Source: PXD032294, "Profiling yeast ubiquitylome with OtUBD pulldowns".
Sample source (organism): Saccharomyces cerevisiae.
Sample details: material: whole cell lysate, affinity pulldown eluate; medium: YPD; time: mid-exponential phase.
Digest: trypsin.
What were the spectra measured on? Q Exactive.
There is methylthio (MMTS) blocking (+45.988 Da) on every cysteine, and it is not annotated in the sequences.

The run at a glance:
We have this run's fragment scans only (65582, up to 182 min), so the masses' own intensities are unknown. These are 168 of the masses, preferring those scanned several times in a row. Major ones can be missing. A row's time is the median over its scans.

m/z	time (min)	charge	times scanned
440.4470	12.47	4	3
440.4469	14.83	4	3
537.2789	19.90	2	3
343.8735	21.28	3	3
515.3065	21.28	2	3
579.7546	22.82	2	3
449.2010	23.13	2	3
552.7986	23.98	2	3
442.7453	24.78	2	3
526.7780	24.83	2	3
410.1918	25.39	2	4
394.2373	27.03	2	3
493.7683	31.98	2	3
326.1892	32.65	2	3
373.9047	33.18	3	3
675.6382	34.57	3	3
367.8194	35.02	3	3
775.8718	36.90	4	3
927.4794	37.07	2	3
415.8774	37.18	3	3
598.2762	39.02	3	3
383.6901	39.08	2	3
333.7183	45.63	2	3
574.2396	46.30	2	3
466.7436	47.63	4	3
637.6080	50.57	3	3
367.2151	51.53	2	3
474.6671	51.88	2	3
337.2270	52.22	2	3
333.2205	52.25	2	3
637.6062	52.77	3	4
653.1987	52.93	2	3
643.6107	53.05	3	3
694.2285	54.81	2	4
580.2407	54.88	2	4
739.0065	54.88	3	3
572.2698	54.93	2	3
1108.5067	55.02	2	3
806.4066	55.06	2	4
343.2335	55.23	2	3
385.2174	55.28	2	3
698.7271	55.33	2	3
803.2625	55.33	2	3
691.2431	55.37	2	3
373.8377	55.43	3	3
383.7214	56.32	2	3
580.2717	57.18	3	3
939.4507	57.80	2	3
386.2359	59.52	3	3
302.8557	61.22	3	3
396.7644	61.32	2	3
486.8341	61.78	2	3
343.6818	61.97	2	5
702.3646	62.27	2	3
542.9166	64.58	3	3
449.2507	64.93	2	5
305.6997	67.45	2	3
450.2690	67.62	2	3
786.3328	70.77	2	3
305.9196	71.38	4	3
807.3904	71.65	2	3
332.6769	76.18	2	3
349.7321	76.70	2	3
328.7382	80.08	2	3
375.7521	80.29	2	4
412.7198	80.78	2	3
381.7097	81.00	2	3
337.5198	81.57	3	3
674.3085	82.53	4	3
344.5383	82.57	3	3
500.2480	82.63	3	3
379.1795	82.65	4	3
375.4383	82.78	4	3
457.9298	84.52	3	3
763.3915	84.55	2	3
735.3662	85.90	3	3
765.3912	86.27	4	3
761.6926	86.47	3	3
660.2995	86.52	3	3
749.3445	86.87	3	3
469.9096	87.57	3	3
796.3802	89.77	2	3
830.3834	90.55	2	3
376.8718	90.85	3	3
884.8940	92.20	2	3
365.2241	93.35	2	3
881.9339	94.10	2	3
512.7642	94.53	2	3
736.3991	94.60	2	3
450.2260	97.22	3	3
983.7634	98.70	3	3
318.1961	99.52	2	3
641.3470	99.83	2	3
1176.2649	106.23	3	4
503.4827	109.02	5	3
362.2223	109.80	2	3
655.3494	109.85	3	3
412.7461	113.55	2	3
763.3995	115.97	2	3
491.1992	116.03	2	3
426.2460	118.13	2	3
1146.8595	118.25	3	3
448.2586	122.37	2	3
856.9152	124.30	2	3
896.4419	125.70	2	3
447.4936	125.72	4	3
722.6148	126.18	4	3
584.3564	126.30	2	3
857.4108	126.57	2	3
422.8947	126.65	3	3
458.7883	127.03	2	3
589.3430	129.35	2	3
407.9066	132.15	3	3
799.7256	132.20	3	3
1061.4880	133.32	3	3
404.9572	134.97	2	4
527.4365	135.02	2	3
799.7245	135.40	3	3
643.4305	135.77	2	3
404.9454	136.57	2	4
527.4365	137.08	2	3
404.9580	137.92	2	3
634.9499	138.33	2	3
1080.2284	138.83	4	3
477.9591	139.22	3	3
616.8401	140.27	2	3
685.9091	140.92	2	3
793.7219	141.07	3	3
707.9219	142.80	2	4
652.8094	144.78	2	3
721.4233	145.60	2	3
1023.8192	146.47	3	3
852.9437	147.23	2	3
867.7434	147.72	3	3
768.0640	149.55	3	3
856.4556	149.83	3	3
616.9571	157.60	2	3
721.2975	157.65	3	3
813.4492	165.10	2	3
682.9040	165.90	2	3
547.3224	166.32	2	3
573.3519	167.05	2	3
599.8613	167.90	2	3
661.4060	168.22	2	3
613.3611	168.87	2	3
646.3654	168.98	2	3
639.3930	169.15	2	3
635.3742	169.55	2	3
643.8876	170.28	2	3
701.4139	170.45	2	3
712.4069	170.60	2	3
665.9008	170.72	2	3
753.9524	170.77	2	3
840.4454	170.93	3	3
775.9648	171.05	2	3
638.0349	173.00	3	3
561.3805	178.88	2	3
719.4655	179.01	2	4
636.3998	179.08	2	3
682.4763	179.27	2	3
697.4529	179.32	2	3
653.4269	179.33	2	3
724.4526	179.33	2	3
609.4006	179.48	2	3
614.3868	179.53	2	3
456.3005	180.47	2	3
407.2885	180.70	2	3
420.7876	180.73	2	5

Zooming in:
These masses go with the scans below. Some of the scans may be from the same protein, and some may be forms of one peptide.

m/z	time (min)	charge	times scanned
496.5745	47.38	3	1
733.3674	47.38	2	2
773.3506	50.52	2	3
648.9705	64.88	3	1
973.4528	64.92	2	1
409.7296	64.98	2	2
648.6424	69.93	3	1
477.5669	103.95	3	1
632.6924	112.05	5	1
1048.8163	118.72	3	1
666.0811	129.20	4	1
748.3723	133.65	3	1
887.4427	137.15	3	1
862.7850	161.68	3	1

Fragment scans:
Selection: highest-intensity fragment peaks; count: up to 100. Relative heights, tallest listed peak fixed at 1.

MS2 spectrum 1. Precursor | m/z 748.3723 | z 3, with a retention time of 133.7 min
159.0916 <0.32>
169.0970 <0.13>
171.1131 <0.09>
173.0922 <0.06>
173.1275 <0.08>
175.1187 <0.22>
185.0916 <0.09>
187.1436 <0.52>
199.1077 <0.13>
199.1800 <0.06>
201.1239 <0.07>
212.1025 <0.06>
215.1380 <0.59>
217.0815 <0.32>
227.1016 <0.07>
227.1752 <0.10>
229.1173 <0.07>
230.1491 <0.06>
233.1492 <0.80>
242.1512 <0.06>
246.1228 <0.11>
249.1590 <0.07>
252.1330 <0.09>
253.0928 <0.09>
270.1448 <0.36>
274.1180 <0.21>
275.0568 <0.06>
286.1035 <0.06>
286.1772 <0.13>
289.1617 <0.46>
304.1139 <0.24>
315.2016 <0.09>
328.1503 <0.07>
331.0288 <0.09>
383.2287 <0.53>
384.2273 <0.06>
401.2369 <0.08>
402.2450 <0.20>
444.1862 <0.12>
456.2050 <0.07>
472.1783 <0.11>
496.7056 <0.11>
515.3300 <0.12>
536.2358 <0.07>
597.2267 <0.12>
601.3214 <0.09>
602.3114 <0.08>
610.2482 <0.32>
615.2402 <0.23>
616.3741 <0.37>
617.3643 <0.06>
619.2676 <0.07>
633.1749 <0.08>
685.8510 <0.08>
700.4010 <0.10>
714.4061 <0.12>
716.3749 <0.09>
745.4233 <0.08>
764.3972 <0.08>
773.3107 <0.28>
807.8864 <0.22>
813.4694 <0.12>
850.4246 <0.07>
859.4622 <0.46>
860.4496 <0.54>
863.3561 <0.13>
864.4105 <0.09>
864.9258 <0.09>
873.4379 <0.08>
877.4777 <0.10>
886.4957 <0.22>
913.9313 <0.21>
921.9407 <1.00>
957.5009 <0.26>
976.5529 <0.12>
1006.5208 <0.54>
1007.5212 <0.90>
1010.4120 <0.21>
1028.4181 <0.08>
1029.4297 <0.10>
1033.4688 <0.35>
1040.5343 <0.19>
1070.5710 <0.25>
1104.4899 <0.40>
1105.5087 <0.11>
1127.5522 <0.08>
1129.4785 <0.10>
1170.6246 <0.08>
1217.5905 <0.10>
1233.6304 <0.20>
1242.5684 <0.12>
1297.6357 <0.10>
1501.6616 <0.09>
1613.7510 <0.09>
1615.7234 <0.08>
Plausible peptides:
1. KTLEEINELYHDEIDPATL (prob. 0.99)
Protein: Inorganic phosphate transporter PHO84 (PHO84, P25297)
Interpreted peaks:
ion	m/z
y2-H2O+	215.1380
b2+	230.1491
y2+	233.1492
int(PAT-H2O)	252.1330
int(PAT)	270.1448
y3-H2O+	286.1772
y4-H2O+	383.2287
y4+	401.2369
b5+	601.3214
b11++	685.8510
b6+	714.4061
b13++	807.8864
b15++	921.9407
b8+	957.5009
b9+	1070.5710
b10+	1233.6304

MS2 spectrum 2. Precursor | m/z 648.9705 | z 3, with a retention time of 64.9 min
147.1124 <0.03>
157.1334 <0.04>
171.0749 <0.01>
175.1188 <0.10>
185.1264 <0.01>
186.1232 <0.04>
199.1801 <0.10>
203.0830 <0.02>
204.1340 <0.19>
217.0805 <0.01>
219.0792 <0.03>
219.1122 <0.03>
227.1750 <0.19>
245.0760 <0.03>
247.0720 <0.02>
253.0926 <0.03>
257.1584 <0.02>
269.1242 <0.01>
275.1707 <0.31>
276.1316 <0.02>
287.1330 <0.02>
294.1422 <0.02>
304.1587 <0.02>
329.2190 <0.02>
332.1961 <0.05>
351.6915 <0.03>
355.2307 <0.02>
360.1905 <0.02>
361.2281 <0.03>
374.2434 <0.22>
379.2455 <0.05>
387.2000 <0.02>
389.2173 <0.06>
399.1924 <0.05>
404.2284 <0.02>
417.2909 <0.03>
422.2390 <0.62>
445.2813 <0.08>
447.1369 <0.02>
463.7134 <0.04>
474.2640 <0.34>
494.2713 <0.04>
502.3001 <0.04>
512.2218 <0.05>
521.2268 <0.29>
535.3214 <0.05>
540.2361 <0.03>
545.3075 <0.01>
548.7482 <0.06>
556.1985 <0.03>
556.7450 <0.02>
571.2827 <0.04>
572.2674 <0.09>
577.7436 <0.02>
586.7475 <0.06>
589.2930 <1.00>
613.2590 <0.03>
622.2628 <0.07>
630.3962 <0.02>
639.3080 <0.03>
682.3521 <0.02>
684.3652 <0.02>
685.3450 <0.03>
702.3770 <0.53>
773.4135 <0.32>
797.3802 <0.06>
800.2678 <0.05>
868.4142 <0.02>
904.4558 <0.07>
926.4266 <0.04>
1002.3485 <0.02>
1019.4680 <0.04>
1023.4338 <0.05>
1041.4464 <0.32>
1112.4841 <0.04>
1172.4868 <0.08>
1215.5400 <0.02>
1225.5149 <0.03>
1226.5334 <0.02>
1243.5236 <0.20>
Plausible peptides:
1. KIHDTSDEDMAIN[+0.9840]GLER (prob. 0.99)
Protein: Inorganic phosphate transporter PHO84 (PHO84, P25297)
Interpreted peaks:
ion	m/z
int(AI-CO)	157.1334
y1+	175.1188
int(AI)	185.1264
int(MA)	203.0830
int(DT)	217.0805
int(DM-CO)	219.0792
int(DE)	245.0760
int(DM)	247.0720
int(HD)	253.0926
y2-NH3+	287.1330
y2+	304.1587
y6++	351.6915
b3+	379.2455
b7++	399.1924
int(SDED)	447.1369
b8++	463.7134
y4+	474.2640
b4+	494.2713
b9-H2O++	512.2218
b9++	521.2268
y5-H2O+	571.2827
y5-NH3+	572.2674
b10-H2O++	577.7436
b10++	586.7475
y5+	589.2930
b11-H2O++	613.2590
b11++	622.2628
b6+	682.3521
y6-H2O+	684.3652
y6-NH3+	685.3450
y6+	702.3770
y7+	773.4135
b7+	797.3802
y8+	904.4558
b8+	926.4266
b9-H2O+	1023.4338
b9+	1041.4464
b10+	1172.4868
b11-H2O+	1225.5149
b11+	1243.5236

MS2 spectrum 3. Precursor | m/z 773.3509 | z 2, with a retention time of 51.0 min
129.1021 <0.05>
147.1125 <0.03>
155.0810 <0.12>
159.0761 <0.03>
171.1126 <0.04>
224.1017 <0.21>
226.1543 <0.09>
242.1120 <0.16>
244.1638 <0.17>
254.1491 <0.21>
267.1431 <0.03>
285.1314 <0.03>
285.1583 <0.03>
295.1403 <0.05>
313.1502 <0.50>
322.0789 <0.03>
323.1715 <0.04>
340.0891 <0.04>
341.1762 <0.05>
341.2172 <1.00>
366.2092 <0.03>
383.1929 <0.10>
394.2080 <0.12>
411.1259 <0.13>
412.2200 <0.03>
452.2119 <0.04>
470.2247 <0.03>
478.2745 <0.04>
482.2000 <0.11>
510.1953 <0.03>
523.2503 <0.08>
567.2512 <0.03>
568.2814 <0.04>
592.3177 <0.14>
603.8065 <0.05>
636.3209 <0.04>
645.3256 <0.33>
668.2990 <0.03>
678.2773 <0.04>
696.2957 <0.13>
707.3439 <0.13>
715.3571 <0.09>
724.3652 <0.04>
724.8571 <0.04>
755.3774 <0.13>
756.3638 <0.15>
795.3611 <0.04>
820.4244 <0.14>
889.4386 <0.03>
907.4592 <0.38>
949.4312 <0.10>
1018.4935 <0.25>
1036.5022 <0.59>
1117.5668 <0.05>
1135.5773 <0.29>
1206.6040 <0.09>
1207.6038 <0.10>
Plausible peptides:
1. AST[+79.9663]AVESLDNHPPK (prob. 0.98)
Protein: Inorganic phosphate transporter PHO84 (PHO84, P25297)
Interpreted peaks:
ion	m/z
y1-H2O+	129.1021
y1+	147.1125
b2+	159.0761
int(AV)	171.1126
y2-H2O+	226.1543
b3-H3PO4+	242.1120
y2+	244.1638
b4-H3PO4+	313.1502
b3-H2O+	322.0789
b3+	340.0891
y3+	341.2172
b4+	411.1259
b5-H3PO4+	412.2200
y4+	478.2745
a5+	482.2000
b5+	510.1953
y10++	568.2814
y5+	592.3177
y11++	603.8065
y12-H3PO4++	645.3256
y6+	707.3439
p-H3PO4++	724.3652
y7+	820.4244
y8-H2O+	889.4386
y8+	907.4592
y9-H2O+	1018.4935
y9+	1036.5022
y10-H2O+	1117.5668
y10+	1135.5773
y11+	1206.6040
y11+ isotope	1207.6038

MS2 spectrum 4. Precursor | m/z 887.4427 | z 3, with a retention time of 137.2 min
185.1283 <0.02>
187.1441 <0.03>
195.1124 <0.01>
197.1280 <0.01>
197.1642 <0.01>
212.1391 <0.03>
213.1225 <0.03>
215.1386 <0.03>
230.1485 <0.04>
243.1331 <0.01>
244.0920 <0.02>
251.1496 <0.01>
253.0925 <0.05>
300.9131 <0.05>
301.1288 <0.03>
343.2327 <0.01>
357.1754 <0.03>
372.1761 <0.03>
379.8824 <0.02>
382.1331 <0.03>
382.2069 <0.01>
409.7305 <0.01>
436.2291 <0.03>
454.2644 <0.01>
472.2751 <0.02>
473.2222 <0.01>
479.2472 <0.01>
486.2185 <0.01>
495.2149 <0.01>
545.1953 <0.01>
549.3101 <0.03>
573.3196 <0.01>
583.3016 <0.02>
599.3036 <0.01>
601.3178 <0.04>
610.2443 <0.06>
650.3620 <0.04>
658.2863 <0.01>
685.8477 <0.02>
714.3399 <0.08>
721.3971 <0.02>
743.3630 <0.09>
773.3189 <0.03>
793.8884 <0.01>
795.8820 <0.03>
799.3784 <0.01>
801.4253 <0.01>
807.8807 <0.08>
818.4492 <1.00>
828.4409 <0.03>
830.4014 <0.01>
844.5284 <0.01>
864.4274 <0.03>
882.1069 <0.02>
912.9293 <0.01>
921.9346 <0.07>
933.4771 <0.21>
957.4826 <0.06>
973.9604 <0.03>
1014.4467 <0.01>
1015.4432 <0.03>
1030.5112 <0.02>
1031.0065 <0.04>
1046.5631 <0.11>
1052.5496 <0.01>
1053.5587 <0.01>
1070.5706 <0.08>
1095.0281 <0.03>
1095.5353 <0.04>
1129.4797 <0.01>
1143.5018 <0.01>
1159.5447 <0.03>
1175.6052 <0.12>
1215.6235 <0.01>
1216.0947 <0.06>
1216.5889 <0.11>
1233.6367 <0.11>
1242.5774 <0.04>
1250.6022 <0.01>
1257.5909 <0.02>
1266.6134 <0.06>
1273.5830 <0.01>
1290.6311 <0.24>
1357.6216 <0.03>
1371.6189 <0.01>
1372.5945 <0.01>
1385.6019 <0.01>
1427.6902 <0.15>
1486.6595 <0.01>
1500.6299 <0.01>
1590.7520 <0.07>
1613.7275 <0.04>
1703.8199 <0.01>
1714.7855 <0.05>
Compared with scan 1, this peptide measures about 417.21 Da heavier. Shared peaks include that scan's b2+, b5+, b8+, b9+, b10+, b11++, b13++ and b15++. Moved by the same mass: that scan's y2+ to 650.3620 (y5+ here), y4+ to 818.4492 (y7+ here).
Plausible peptides:
1. KTLEEINELYHDEIDPATLNFR (prob. 0.99)
Protein: Inorganic phosphate transporter PHO84 (PHO84, P25297)
Interpreted peaks:
ion	m/z
int(TL-CO)	187.1441
int(TL-H2O)	197.1280
b2-H2O+	212.1391
b2-NH3+	213.1225
int(TL)	215.1386
b2+	230.1485
int(LE)	243.1331
int(NE)	244.0920
int(HD)	253.0925
int(YH)	301.1288
b3+	343.2327
int(EIN)	357.1754
int(LEE)	372.1761
int(HDE)	382.1331
y7++	409.7305
y3+	436.2291
b4-H2O+	454.2644
b4+	472.2751
int(TLEE)	473.2222
b8++	479.2472
int(EEIN)	486.2185
int(HDEI)	495.2149
int(YHDE)	545.1953
y4+	549.3101
a5+	573.3196
b5-H2O+	583.3016
b5+	601.3178
y5+	650.3620
b11++	685.8477
y12++	714.3399
y6+	721.3971
b12++	743.3630
y13++	795.8820
b13-NH3++	799.3784
y7-NH3+	801.4253
b13++	807.8807
y7+	818.4492
b7+	828.4409
b14++	864.4274
b15-H2O++	912.9293
b15++	921.9346
y8+	933.4771
b8+	957.4826
y16++	973.9604
y17++	1030.5112
y17++ isotope	1031.0065
y9+	1046.5631
b9-H2O+	1052.5496
b9-NH3+	1053.5587
b9+	1070.5706
y18++	1095.0281
y18++ isotope	1095.5353
y19++	1159.5447
y10+	1175.6052
b10-H2O+	1215.6235
y20++	1216.0947
y20++ isotope	1216.5889
b10+	1233.6367
y21-H2O++	1257.5909
y21++	1266.6134
y11+	1290.6311
y12+	1427.6902
y13+	1590.7520
y14+	1703.8199

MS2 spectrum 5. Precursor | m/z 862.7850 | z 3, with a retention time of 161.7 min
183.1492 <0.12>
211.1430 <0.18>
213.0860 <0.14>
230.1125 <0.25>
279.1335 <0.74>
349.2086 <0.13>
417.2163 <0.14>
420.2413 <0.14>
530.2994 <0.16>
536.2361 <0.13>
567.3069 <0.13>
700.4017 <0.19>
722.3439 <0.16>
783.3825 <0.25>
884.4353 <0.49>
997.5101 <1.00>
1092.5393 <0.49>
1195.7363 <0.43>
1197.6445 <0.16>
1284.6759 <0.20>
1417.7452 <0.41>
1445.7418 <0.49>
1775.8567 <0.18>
Plausible peptides:
1. IVM[+15.9949]GIGIGGDYPLSSIITSEFATTK (prob. 0.99)
Protein: Inorganic phosphate transporter PHO84 (PHO84, P25297)
Interpreted peaks:
ion	m/z
int(PL-CO)	183.1492
int(PL)	211.1430
y3+	349.2086
b4+	417.2163
y4+	420.2413
b5+	530.2994
y5+	567.3069
b7+	700.4017
y7+	783.3825
y8+	884.4353
y9+	997.5101
b11+	1092.5393
y11+	1197.6445
y12+	1284.6759

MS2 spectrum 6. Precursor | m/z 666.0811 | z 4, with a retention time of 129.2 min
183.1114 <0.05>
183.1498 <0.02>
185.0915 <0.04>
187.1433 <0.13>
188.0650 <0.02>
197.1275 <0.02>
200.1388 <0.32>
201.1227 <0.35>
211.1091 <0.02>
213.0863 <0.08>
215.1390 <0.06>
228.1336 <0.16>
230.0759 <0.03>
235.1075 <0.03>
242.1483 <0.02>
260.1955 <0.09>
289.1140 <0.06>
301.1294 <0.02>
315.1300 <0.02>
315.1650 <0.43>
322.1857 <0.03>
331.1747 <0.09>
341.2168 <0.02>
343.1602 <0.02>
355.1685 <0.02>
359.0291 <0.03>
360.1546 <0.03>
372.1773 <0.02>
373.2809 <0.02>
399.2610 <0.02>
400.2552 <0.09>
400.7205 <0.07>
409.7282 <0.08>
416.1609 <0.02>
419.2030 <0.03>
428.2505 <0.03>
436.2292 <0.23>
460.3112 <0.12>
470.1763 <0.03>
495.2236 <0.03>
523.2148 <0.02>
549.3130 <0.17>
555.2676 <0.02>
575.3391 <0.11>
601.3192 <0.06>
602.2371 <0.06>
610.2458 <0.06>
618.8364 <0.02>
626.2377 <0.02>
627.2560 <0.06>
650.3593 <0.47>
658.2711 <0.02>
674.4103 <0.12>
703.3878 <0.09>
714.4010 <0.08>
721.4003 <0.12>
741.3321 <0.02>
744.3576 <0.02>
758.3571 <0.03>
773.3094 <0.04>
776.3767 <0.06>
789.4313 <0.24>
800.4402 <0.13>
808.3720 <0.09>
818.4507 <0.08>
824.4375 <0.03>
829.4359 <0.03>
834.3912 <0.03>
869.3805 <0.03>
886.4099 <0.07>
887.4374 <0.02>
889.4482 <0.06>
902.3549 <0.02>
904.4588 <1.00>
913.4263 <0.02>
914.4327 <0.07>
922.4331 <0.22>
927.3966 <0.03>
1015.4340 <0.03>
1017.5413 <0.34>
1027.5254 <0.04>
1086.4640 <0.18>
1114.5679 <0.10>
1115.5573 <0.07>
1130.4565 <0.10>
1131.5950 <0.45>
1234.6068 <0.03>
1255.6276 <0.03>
Against scan 4, this peptide measures about 0.99 Da heavier. The peaks in common include that scan's b5+, y3+, y4+, y5+, y6+, y7+ and y7++. Moved by the same mass, divided by the ion's charge: scan 4's b7+ to 829.4359, b10+ to 1234.6068, b13++ to 808.3720, b15++ to 922.4331.
Plausible peptides:
1. KTLEEIN[+0.9840]ELYHDEIDPATLNFR (prob. 0.95)
Protein: Inorganic phosphate transporter PHO84 (PHO84, P25297)
Interpreted peaks:
ion	m/z
y2+	322.1857
int(LEE)	372.1773
y7-H2O++	400.7205
y7++	409.7282
y3-NH3+	419.2030
y3+	436.2292
y4+	549.3130
b5+	601.3192
y5+	650.3593
y6-H2O+	703.3878
b6+	714.4010
y6+	721.4003
y7-H2O+	800.4402
b13++	808.3720
y7+	818.4507
b7+	829.4359
b15-H2O++	913.4263
b15++	922.4331
b10+	1234.6068

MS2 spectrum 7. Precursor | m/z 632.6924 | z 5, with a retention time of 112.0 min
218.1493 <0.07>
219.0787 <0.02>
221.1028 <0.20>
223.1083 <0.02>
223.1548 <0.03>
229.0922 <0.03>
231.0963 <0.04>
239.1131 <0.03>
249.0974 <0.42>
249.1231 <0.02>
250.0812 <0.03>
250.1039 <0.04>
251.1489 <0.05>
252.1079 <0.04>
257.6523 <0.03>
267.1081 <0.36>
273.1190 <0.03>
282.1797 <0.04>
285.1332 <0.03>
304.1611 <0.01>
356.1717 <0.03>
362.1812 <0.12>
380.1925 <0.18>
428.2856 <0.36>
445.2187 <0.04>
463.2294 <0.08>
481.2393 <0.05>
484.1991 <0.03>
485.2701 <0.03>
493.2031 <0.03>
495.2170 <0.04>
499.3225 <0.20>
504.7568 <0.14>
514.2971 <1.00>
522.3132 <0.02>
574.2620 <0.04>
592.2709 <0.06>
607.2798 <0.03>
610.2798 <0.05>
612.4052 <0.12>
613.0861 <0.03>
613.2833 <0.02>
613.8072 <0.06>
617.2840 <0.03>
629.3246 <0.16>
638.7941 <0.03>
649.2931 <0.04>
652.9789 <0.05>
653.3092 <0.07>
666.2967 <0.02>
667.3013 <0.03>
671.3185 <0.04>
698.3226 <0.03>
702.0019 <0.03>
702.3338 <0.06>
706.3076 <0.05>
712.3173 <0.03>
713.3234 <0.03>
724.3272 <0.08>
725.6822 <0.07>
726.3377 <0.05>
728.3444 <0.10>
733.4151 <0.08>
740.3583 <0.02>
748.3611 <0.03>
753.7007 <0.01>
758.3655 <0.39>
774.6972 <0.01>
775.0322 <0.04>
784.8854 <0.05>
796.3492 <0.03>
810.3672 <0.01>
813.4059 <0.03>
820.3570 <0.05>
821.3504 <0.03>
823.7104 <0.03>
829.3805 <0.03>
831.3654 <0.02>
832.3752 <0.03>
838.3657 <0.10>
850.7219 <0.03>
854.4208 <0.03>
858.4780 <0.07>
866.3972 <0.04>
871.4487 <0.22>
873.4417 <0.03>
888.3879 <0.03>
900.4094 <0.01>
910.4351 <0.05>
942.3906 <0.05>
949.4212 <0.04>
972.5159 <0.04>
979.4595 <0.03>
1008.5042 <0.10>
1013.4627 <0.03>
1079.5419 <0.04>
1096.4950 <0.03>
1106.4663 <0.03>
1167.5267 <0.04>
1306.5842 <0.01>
Plausible peptides:
1. EHLTEGGNM[+15.9949]AFHNHLNDFAHIEDPLER (prob. 0.99)
Protein: Inorganic phosphate transporter PHO84 (PHO84, P25297)
Interpreted peaks:
ion	m/z
int(M[+15.9949]A)	219.0787
int(HL-CO)	223.1548
int(GGN)	229.0922
int(TE)	231.0963
a2+	239.1131
b2-H2O+	249.0974
int(HL)	251.1489
int(HN)	252.1079
y4++	257.6523
b2+	267.1081
int(FH)	285.1332
y2+	304.1611
int(AFH)	356.1717
b3-H2O+	362.1812
b3+	380.1925
b4-H2O+	463.2294
b4+	481.2393
b9-H2O++	484.1991
b9++	493.2031
int(HIED)	495.2170
y8++	504.7568
y4+	514.2971
b5-H2O+	592.2709
b5+	610.2798
y10++	613.8072
y5+	629.3246
b6-H2O+	649.2931
y16+++	652.9789
y16+++ isotope	653.3092
b6+	667.3013
y11++	671.3185
y17+++	702.0019
y17+++ isotope	702.3338
b7-H2O+	706.3076
b7+	724.3272
y18+++	725.6822
y12++	728.3444
y6-H2O+	740.3583
y6+	758.3655
y19+++	774.6972
y19+++ isotope	775.0322
y13++	784.8854
a8+	810.3672
b8-H2O+	820.3570
b8+	838.3657
y22+++	850.7219
y7-NH3+	854.4208
y7+	871.4487
y15++	910.4351
y8+	1008.5042
y9+	1079.5419

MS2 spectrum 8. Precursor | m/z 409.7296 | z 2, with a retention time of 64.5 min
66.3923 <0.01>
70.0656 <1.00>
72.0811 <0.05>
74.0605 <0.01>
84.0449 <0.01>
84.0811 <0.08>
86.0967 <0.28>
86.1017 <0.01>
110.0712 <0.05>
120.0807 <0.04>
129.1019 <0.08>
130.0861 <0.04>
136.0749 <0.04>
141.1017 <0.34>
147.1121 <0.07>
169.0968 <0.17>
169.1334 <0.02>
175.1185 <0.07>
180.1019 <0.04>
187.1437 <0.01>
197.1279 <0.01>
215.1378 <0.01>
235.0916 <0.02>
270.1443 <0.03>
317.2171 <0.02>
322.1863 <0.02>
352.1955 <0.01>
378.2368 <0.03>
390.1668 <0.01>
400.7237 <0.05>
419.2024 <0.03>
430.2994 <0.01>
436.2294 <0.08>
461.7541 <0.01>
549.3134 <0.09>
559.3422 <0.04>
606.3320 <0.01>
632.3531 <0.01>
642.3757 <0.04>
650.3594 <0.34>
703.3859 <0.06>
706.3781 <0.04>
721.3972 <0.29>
Against scan 4, the neutral mass is about 1841.86 Da lighter. Shared peaks include scan 4's y3+, y4+, y5+ and y6+.
Plausible peptides:
1. PATLNFR (prob. 0.99)
Protein: Inorganic phosphate transporter PHO84 (PHO84, P25297)
Interpreted peaks:
ion	m/z
imm. P	70.0656
imm. T	74.0605
imm. L/I	86.0967
imm. F	120.0807
a2+	141.1017
b2+	169.0968
y1+	175.1185
int(TL-CO)	187.1437
int(TL-H2O)	197.1279
int(TL)	215.1378
b3+	270.1443
y2+	322.1863
y6-H2O++	352.1955
p-H2O++	400.7237
y3-NH3+	419.2024
y3+	436.2294
y4+	549.3134
y5-H2O+	632.3531
y5+	650.3594
y6-H2O+	703.3859
y6+	721.3972

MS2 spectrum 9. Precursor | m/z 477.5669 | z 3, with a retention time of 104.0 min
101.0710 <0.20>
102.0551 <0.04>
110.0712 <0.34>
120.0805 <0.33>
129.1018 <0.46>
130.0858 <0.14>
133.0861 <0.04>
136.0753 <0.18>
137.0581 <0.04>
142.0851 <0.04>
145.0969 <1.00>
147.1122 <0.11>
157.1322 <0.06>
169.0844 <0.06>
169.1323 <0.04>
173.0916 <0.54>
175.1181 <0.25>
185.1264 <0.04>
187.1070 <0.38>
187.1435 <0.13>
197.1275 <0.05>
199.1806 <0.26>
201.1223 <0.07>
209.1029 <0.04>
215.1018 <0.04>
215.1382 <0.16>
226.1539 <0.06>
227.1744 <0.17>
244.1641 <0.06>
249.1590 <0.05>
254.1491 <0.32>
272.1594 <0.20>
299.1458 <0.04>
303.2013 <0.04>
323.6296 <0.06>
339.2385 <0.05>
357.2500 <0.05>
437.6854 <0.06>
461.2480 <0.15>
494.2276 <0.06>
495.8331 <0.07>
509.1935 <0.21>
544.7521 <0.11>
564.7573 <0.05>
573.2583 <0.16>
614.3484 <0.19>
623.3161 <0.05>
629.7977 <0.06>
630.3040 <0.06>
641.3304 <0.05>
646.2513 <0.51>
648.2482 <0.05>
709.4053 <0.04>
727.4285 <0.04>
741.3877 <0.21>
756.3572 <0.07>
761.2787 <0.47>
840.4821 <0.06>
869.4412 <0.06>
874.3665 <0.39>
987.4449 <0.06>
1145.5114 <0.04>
Plausible peptides:
1. TALGTLIDHNCAR (prob. 0.99)
Protein: Inorganic phosphate transporter PHO84 (PHO84, P25297)
Interpreted peaks:
ion	m/z
imm. H	110.0712
a2+	145.0969
int(AL-CO)	157.1322
b2+	173.0916
y1+	175.1181
int(AL)	185.1264
int(TL-CO)	187.1435
int(TL-H2O)	197.1275
int(LI-CO)	199.1806
int(TL)	215.1382
int(LI)	227.1744
int(LGT-H2O)	254.1491
int(LGT)	272.1594
y5++	323.6296
y7++	437.6854
y8++	494.2276
y4+	509.1935
y9++	544.7521
y10++	573.2583
y11++	629.7977
y11++ isotope	630.3040
y5+	646.2513
y6+	761.2787
y7+	874.3665
y8+	987.4449
y10+	1145.5114

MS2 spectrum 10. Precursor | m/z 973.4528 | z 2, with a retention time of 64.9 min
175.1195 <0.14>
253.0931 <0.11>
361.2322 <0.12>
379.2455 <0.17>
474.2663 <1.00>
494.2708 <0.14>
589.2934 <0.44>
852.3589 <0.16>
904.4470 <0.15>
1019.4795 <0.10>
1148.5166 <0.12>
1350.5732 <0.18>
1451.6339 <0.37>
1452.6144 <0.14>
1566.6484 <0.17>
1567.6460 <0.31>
Plausible peptides:
1. KIHDTSDEDMAIN[+0.9840]GLER via the M+1 peak (prob. 0.50)
Protein: Inorganic phosphate transporter PHO84 (PHO84, P25297), if the peptide is right
Interpreted peaks:
ion	m/z
y1+	175.1195
int(HD)	253.0931
b3-H2O+	361.2322
b3+	379.2455
y4+	474.2663
b4+	494.2708
y5+	589.2934
y15++	852.3589
y8+	904.4470
y9+	1019.4795
y10+	1148.5166
y12+	1350.5732
y13+	1451.6339
y14+	1566.6484
y14+ isotope	1567.6460

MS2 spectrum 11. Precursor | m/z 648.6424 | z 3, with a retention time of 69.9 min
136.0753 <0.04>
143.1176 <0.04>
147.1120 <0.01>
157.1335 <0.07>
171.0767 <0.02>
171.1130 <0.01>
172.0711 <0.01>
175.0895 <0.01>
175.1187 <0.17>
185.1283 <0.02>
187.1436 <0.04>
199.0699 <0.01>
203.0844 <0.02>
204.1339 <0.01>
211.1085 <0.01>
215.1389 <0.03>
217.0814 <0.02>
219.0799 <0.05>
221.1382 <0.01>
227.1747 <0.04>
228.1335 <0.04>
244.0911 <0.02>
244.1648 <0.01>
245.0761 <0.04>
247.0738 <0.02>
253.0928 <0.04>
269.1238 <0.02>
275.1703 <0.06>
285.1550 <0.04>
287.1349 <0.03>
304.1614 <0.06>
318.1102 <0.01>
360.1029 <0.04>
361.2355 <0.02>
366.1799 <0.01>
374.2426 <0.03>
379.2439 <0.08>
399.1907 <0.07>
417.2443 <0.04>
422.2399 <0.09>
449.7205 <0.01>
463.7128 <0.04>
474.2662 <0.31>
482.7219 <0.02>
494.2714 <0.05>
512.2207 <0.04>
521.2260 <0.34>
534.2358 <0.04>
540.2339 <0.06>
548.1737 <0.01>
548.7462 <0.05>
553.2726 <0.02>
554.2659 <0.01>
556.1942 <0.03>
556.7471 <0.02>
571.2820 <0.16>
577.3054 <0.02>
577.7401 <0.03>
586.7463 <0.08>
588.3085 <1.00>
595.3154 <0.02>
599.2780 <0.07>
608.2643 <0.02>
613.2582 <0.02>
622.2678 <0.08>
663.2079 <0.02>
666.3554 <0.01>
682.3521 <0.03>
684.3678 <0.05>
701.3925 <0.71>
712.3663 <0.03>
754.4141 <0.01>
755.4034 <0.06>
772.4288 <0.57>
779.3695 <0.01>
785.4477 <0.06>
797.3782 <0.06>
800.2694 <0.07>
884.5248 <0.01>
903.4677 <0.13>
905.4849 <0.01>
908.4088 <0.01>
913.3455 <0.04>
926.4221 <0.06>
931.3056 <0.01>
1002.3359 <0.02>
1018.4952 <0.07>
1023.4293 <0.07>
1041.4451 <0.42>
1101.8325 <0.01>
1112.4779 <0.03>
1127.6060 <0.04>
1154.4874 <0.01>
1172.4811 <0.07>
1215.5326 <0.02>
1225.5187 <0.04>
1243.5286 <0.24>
Relative to scan 2, this peptide measures about 0.98 Da lighter. Recurring here: that scan's b9++, b10+, b10++, b11+, b11++, y1+, y2+ and y4+. Moved by the same mass: scan 2's y5+ to 588.3085, y6+ to 701.3925, y7+ to 772.4288, y8+ to 903.4677.
Plausible peptides:
1. KIHDTSDEDMAINGLER (prob. 0.99)
Protein: Inorganic phosphate transporter PHO84 (PHO84, P25297)
Interpreted peaks:
ion	m/z
int(GL-CO)	143.1176
int(AI-CO)	157.1335
int(GL)	171.1130
int(NG)	172.0711
int(MA-CO)	175.0895
y1+	175.1187
int(AI)	185.1283
int(DT-H2O)	199.0699
int(MA)	203.0844
int(DT)	217.0814
int(DM-CO)	219.0799
int(IN)	228.1335
int(DE)	245.0761
int(DM)	247.0738
int(HD)	253.0928
int(ING)	285.1550
y2-NH3+	287.1349
y2+	304.1614
int(DMA)	318.1102
int(DED)	360.1029
b3-H2O+	361.2355
b3+	379.2439
b7++	399.1907
y3+	417.2443
b8++	463.7128
y4+	474.2662
b4+	494.2714
b9-H2O++	512.2207
b9++	521.2260
y5-NH3+	571.2820
b5-H2O+	577.3054
b10-H2O++	577.7401
b10++	586.7463
y5+	588.3085
b5+	595.3154
b11-H2O++	613.2582
b11++	622.2678
b6+	682.3521
y6-NH3+	684.3678
y6+	701.3925
y7-H2O+	754.4141
y7-NH3+	755.4034
y7+	772.4288
b7-H2O+	779.3695
b7+	797.3782
y8+	903.4677
y16++	908.4088
b8+	926.4221
y9+	1018.4952
b9-H2O+	1023.4293
b9+	1041.4451
b10+	1172.4811
a11+	1215.5326
b11-H2O+	1225.5187
b11+	1243.5286

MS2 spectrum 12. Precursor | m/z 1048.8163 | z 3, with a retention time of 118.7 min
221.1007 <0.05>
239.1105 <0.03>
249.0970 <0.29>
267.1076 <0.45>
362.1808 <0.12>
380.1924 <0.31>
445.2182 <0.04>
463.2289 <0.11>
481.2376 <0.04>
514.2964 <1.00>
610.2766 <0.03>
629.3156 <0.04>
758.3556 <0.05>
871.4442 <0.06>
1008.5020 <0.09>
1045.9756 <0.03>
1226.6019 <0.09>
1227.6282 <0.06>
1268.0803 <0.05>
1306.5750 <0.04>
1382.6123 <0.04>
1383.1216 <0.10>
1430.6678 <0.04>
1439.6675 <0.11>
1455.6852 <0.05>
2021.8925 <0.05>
Plausible peptides:
1. EHLTEGGNMAFHN[+0.9840]HLNDFAHIEDPLER (prob. 0.40)
2. EHLTEGGN[+0.9840]MAFHNHLNDFAHIEDPLER (prob. 0.25)
3. EHLTEGGNMAFHNHLNDFAHIEDPLER via the M+1 peak (prob. 0.15)
Protein: Inorganic phosphate transporter PHO84 (PHO84, P25297), if the peptide is right
Interpreted peaks under the best match:
ion	m/z
a2+	239.1105
b2-H2O+	249.0970
b2+	267.1076
b3-H2O+	362.1808
b3+	380.1924
b4-H2O+	463.2289
b4+	481.2376
y4+	514.2964
b5+	610.2766
y5+	629.3156
y6+	758.3556
y7+	871.4442
y8+	1008.5020
y10+	1226.6019
y22++	1268.0803
b12-H2O+	1306.5750
y24++	1383.1216
y25-H2O++	1430.6678
y25++	1439.6675
y12+	1455.6852

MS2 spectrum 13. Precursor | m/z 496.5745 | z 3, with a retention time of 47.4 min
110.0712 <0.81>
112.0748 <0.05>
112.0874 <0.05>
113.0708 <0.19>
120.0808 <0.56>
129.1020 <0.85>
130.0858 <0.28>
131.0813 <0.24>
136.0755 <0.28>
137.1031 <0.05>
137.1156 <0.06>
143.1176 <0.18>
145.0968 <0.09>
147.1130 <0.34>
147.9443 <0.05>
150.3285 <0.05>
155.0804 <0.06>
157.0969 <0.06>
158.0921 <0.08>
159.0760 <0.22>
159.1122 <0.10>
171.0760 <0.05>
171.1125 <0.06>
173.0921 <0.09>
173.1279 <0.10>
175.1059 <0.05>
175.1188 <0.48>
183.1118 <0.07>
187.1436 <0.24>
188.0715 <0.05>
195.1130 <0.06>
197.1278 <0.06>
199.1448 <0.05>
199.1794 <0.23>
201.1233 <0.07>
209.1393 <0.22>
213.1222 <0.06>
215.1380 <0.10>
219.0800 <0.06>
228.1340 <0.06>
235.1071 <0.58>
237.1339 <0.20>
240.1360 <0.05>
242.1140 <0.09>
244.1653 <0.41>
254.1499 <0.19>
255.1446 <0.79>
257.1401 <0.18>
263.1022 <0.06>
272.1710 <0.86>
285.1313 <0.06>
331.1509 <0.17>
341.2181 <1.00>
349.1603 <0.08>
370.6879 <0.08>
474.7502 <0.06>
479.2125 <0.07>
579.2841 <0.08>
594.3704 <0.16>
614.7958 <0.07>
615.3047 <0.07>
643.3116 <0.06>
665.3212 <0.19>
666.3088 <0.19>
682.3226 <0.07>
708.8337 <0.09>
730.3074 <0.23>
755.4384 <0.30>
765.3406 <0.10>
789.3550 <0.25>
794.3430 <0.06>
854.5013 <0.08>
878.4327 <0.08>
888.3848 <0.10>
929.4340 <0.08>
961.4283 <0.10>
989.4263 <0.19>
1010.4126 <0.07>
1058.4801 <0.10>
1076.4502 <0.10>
Compared with scan 3, the neutral mass is about 57.99 Da lighter. Shared peaks include that scan's b2+, y1+, y2+ and y3+.
Plausible peptides:
1. ASTAVESLDNHPPK and a sodium ion in place of a proton (+21.982 Da), position not fixed by the fragments (prob. 0.90)
Protein: Inorganic phosphate transporter PHO84 (PHO84, P25297)
Interpreted peaks:
ion	m/z
imm. H	110.0712
y1-H2O+	129.1020
y1-NH3+	130.0858
a2+	131.0813
y1+	147.1130
b2+	159.0760
y3++	171.1125
b3-H2O+	242.1140
y2+	244.1653
y3+	341.2181
int(NHP)	349.1603
y10++	579.2841
y11++	614.7958
y12++	665.3212
y13++	708.8337
y8+	929.4340
y9+	1058.4801

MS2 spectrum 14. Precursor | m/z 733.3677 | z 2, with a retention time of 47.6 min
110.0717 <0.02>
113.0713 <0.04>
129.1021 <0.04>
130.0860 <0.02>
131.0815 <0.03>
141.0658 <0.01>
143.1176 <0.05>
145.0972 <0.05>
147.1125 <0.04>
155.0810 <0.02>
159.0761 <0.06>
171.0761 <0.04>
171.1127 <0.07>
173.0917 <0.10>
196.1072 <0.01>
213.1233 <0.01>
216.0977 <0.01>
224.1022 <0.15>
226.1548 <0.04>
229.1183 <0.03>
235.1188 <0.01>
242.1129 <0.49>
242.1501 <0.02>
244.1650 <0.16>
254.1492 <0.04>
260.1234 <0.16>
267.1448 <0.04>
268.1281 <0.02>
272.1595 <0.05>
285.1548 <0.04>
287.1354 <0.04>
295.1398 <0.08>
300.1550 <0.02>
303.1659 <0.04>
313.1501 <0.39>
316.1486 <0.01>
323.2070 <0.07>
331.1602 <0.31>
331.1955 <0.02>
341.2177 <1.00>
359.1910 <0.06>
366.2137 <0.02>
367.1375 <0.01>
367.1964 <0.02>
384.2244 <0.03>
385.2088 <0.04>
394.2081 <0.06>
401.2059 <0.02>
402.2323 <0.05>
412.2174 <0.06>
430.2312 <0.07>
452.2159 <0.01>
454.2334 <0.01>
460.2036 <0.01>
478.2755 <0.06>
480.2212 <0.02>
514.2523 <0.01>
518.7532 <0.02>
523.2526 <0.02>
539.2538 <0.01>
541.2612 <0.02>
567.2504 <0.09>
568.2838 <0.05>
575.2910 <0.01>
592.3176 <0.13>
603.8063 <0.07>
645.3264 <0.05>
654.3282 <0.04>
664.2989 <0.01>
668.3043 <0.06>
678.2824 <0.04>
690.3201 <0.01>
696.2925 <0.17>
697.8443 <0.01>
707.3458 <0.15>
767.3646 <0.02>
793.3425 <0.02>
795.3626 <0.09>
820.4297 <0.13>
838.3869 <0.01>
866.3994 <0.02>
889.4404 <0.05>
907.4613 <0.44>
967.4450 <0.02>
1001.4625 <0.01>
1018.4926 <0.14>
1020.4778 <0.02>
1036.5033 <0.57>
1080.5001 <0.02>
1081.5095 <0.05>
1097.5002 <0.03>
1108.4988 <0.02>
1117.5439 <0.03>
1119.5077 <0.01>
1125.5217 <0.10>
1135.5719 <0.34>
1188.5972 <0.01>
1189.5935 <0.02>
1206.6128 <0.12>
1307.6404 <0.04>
Relative to scan 13, the neutral mass is about 21.98 Da lighter. Recurring here: scan 13's b2+, y1+, y2+ and y3+. Shifted by that mass, divided by the ion's charge: that scan's y8+ to 907.4613, y9+ to 1036.5033, y10++ to 568.2838, y11++ to 603.8063, y12++ to 654.3282.
Plausible peptides:
1. ASTAVESLDNHPPK (prob. 0.99)
Protein: Inorganic phosphate transporter PHO84 (PHO84, P25297)
Interpreted peaks:
ion	m/z
imm. H	110.0717
y1-H2O+	129.1021
y1-NH3+	130.0860
a2+	131.0815
b2-H2O+	141.0658
int(AV-CO)	143.1176
int(TA-CO)	145.0972
y1+	147.1125
int(TA-H2O)	155.0810
b2+	159.0761
int(AV)	171.1127
int(TA)	173.0917
y2-H2O+	226.1548
int(VE)	229.1183
int(HP)	235.1188
b3-H2O+	242.1129
y2+	244.1650
int(TAV-H2O)	254.1492
b3+	260.1234
int(TAV)	272.1595
int(AVE)	300.1550
a4+	303.1659
b4-H2O+	313.1501
int(VES)	316.1486
y3-H2O+	323.2070
b4+	331.1602
y3+	341.2177
int(STAV)	359.1910
int(DNH)	367.1375
a5+	402.2323
b5-H2O+	412.2174
b5+	430.2312
y8++	454.2334
y4+	478.2755
int(LDNH)	480.2212
y9++	518.7532
b6-H2O+	541.2612
y10++	568.2838
y5-NH3+	575.2910
y5+	592.3176
y11++	603.8063
y12-H2O++	645.3264
y12++	654.3282
y6-NH3+	690.3201
y13++	697.8443
y6+	707.3458
y7+	820.4297
y8+	907.4613
y9-H2O+	1018.4926
y9+	1036.5033
b11+	1125.5217
y10+	1135.5719
y11-H2O+	1188.5972
y11-H2O+ isotope	1189.5935
y11+	1206.6128

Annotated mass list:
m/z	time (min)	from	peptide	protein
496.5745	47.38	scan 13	ASTAVESLDNHPPK and a sodium ion in place of a proton (+21.982 Da), position not fixed by the fragments	PHO84
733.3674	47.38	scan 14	ASTAVESLDNHPPK	PHO84
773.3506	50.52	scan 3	AST[+79.9663]AVESLDNHPPK	PHO84
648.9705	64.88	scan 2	KIHDTSDEDMAIN[+0.9840]GLER	PHO84
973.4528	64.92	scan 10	KIHDTSDEDMAIN[+0.9840]GLER via the M+1 peak (uncertain)	PHO84, if the peptide is right
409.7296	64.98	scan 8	PATLNFR	PHO84
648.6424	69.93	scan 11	KIHDTSDEDMAINGLER	PHO84
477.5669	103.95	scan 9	TALGTLIDHNCAR	PHO84
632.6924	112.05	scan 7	EHLTEGGNM[+15.9949]AFHNHLNDFAHIEDPLER	PHO84
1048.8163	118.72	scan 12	EHLTEGGNMAFHN[+0.9840]HLNDFAHIEDPLER (only a guess)	PHO84, if the peptide is right
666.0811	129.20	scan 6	KTLEEIN[+0.9840]ELYHDEIDPATLNFR	PHO84
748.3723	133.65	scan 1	KTLEEINELYHDEIDPATL	PHO84
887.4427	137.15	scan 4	KTLEEINELYHDEIDPATLNFR	PHO84
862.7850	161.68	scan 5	IVM[+15.9949]GIGIGGDYPLSSIITSEFATTK	PHO84

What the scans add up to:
- Scans 1, 2, 3, 4, 5, 6, 7, 8, 9, 11, 13 and 14: 8 peptides of Inorganic phosphate transporter PHO84 (PHO84, P25297). These scans cover residues 19-45, 169-193, 298-328, 500-512 and 548-569 of its 587 residues. Scans 10 and 12 may belong here too.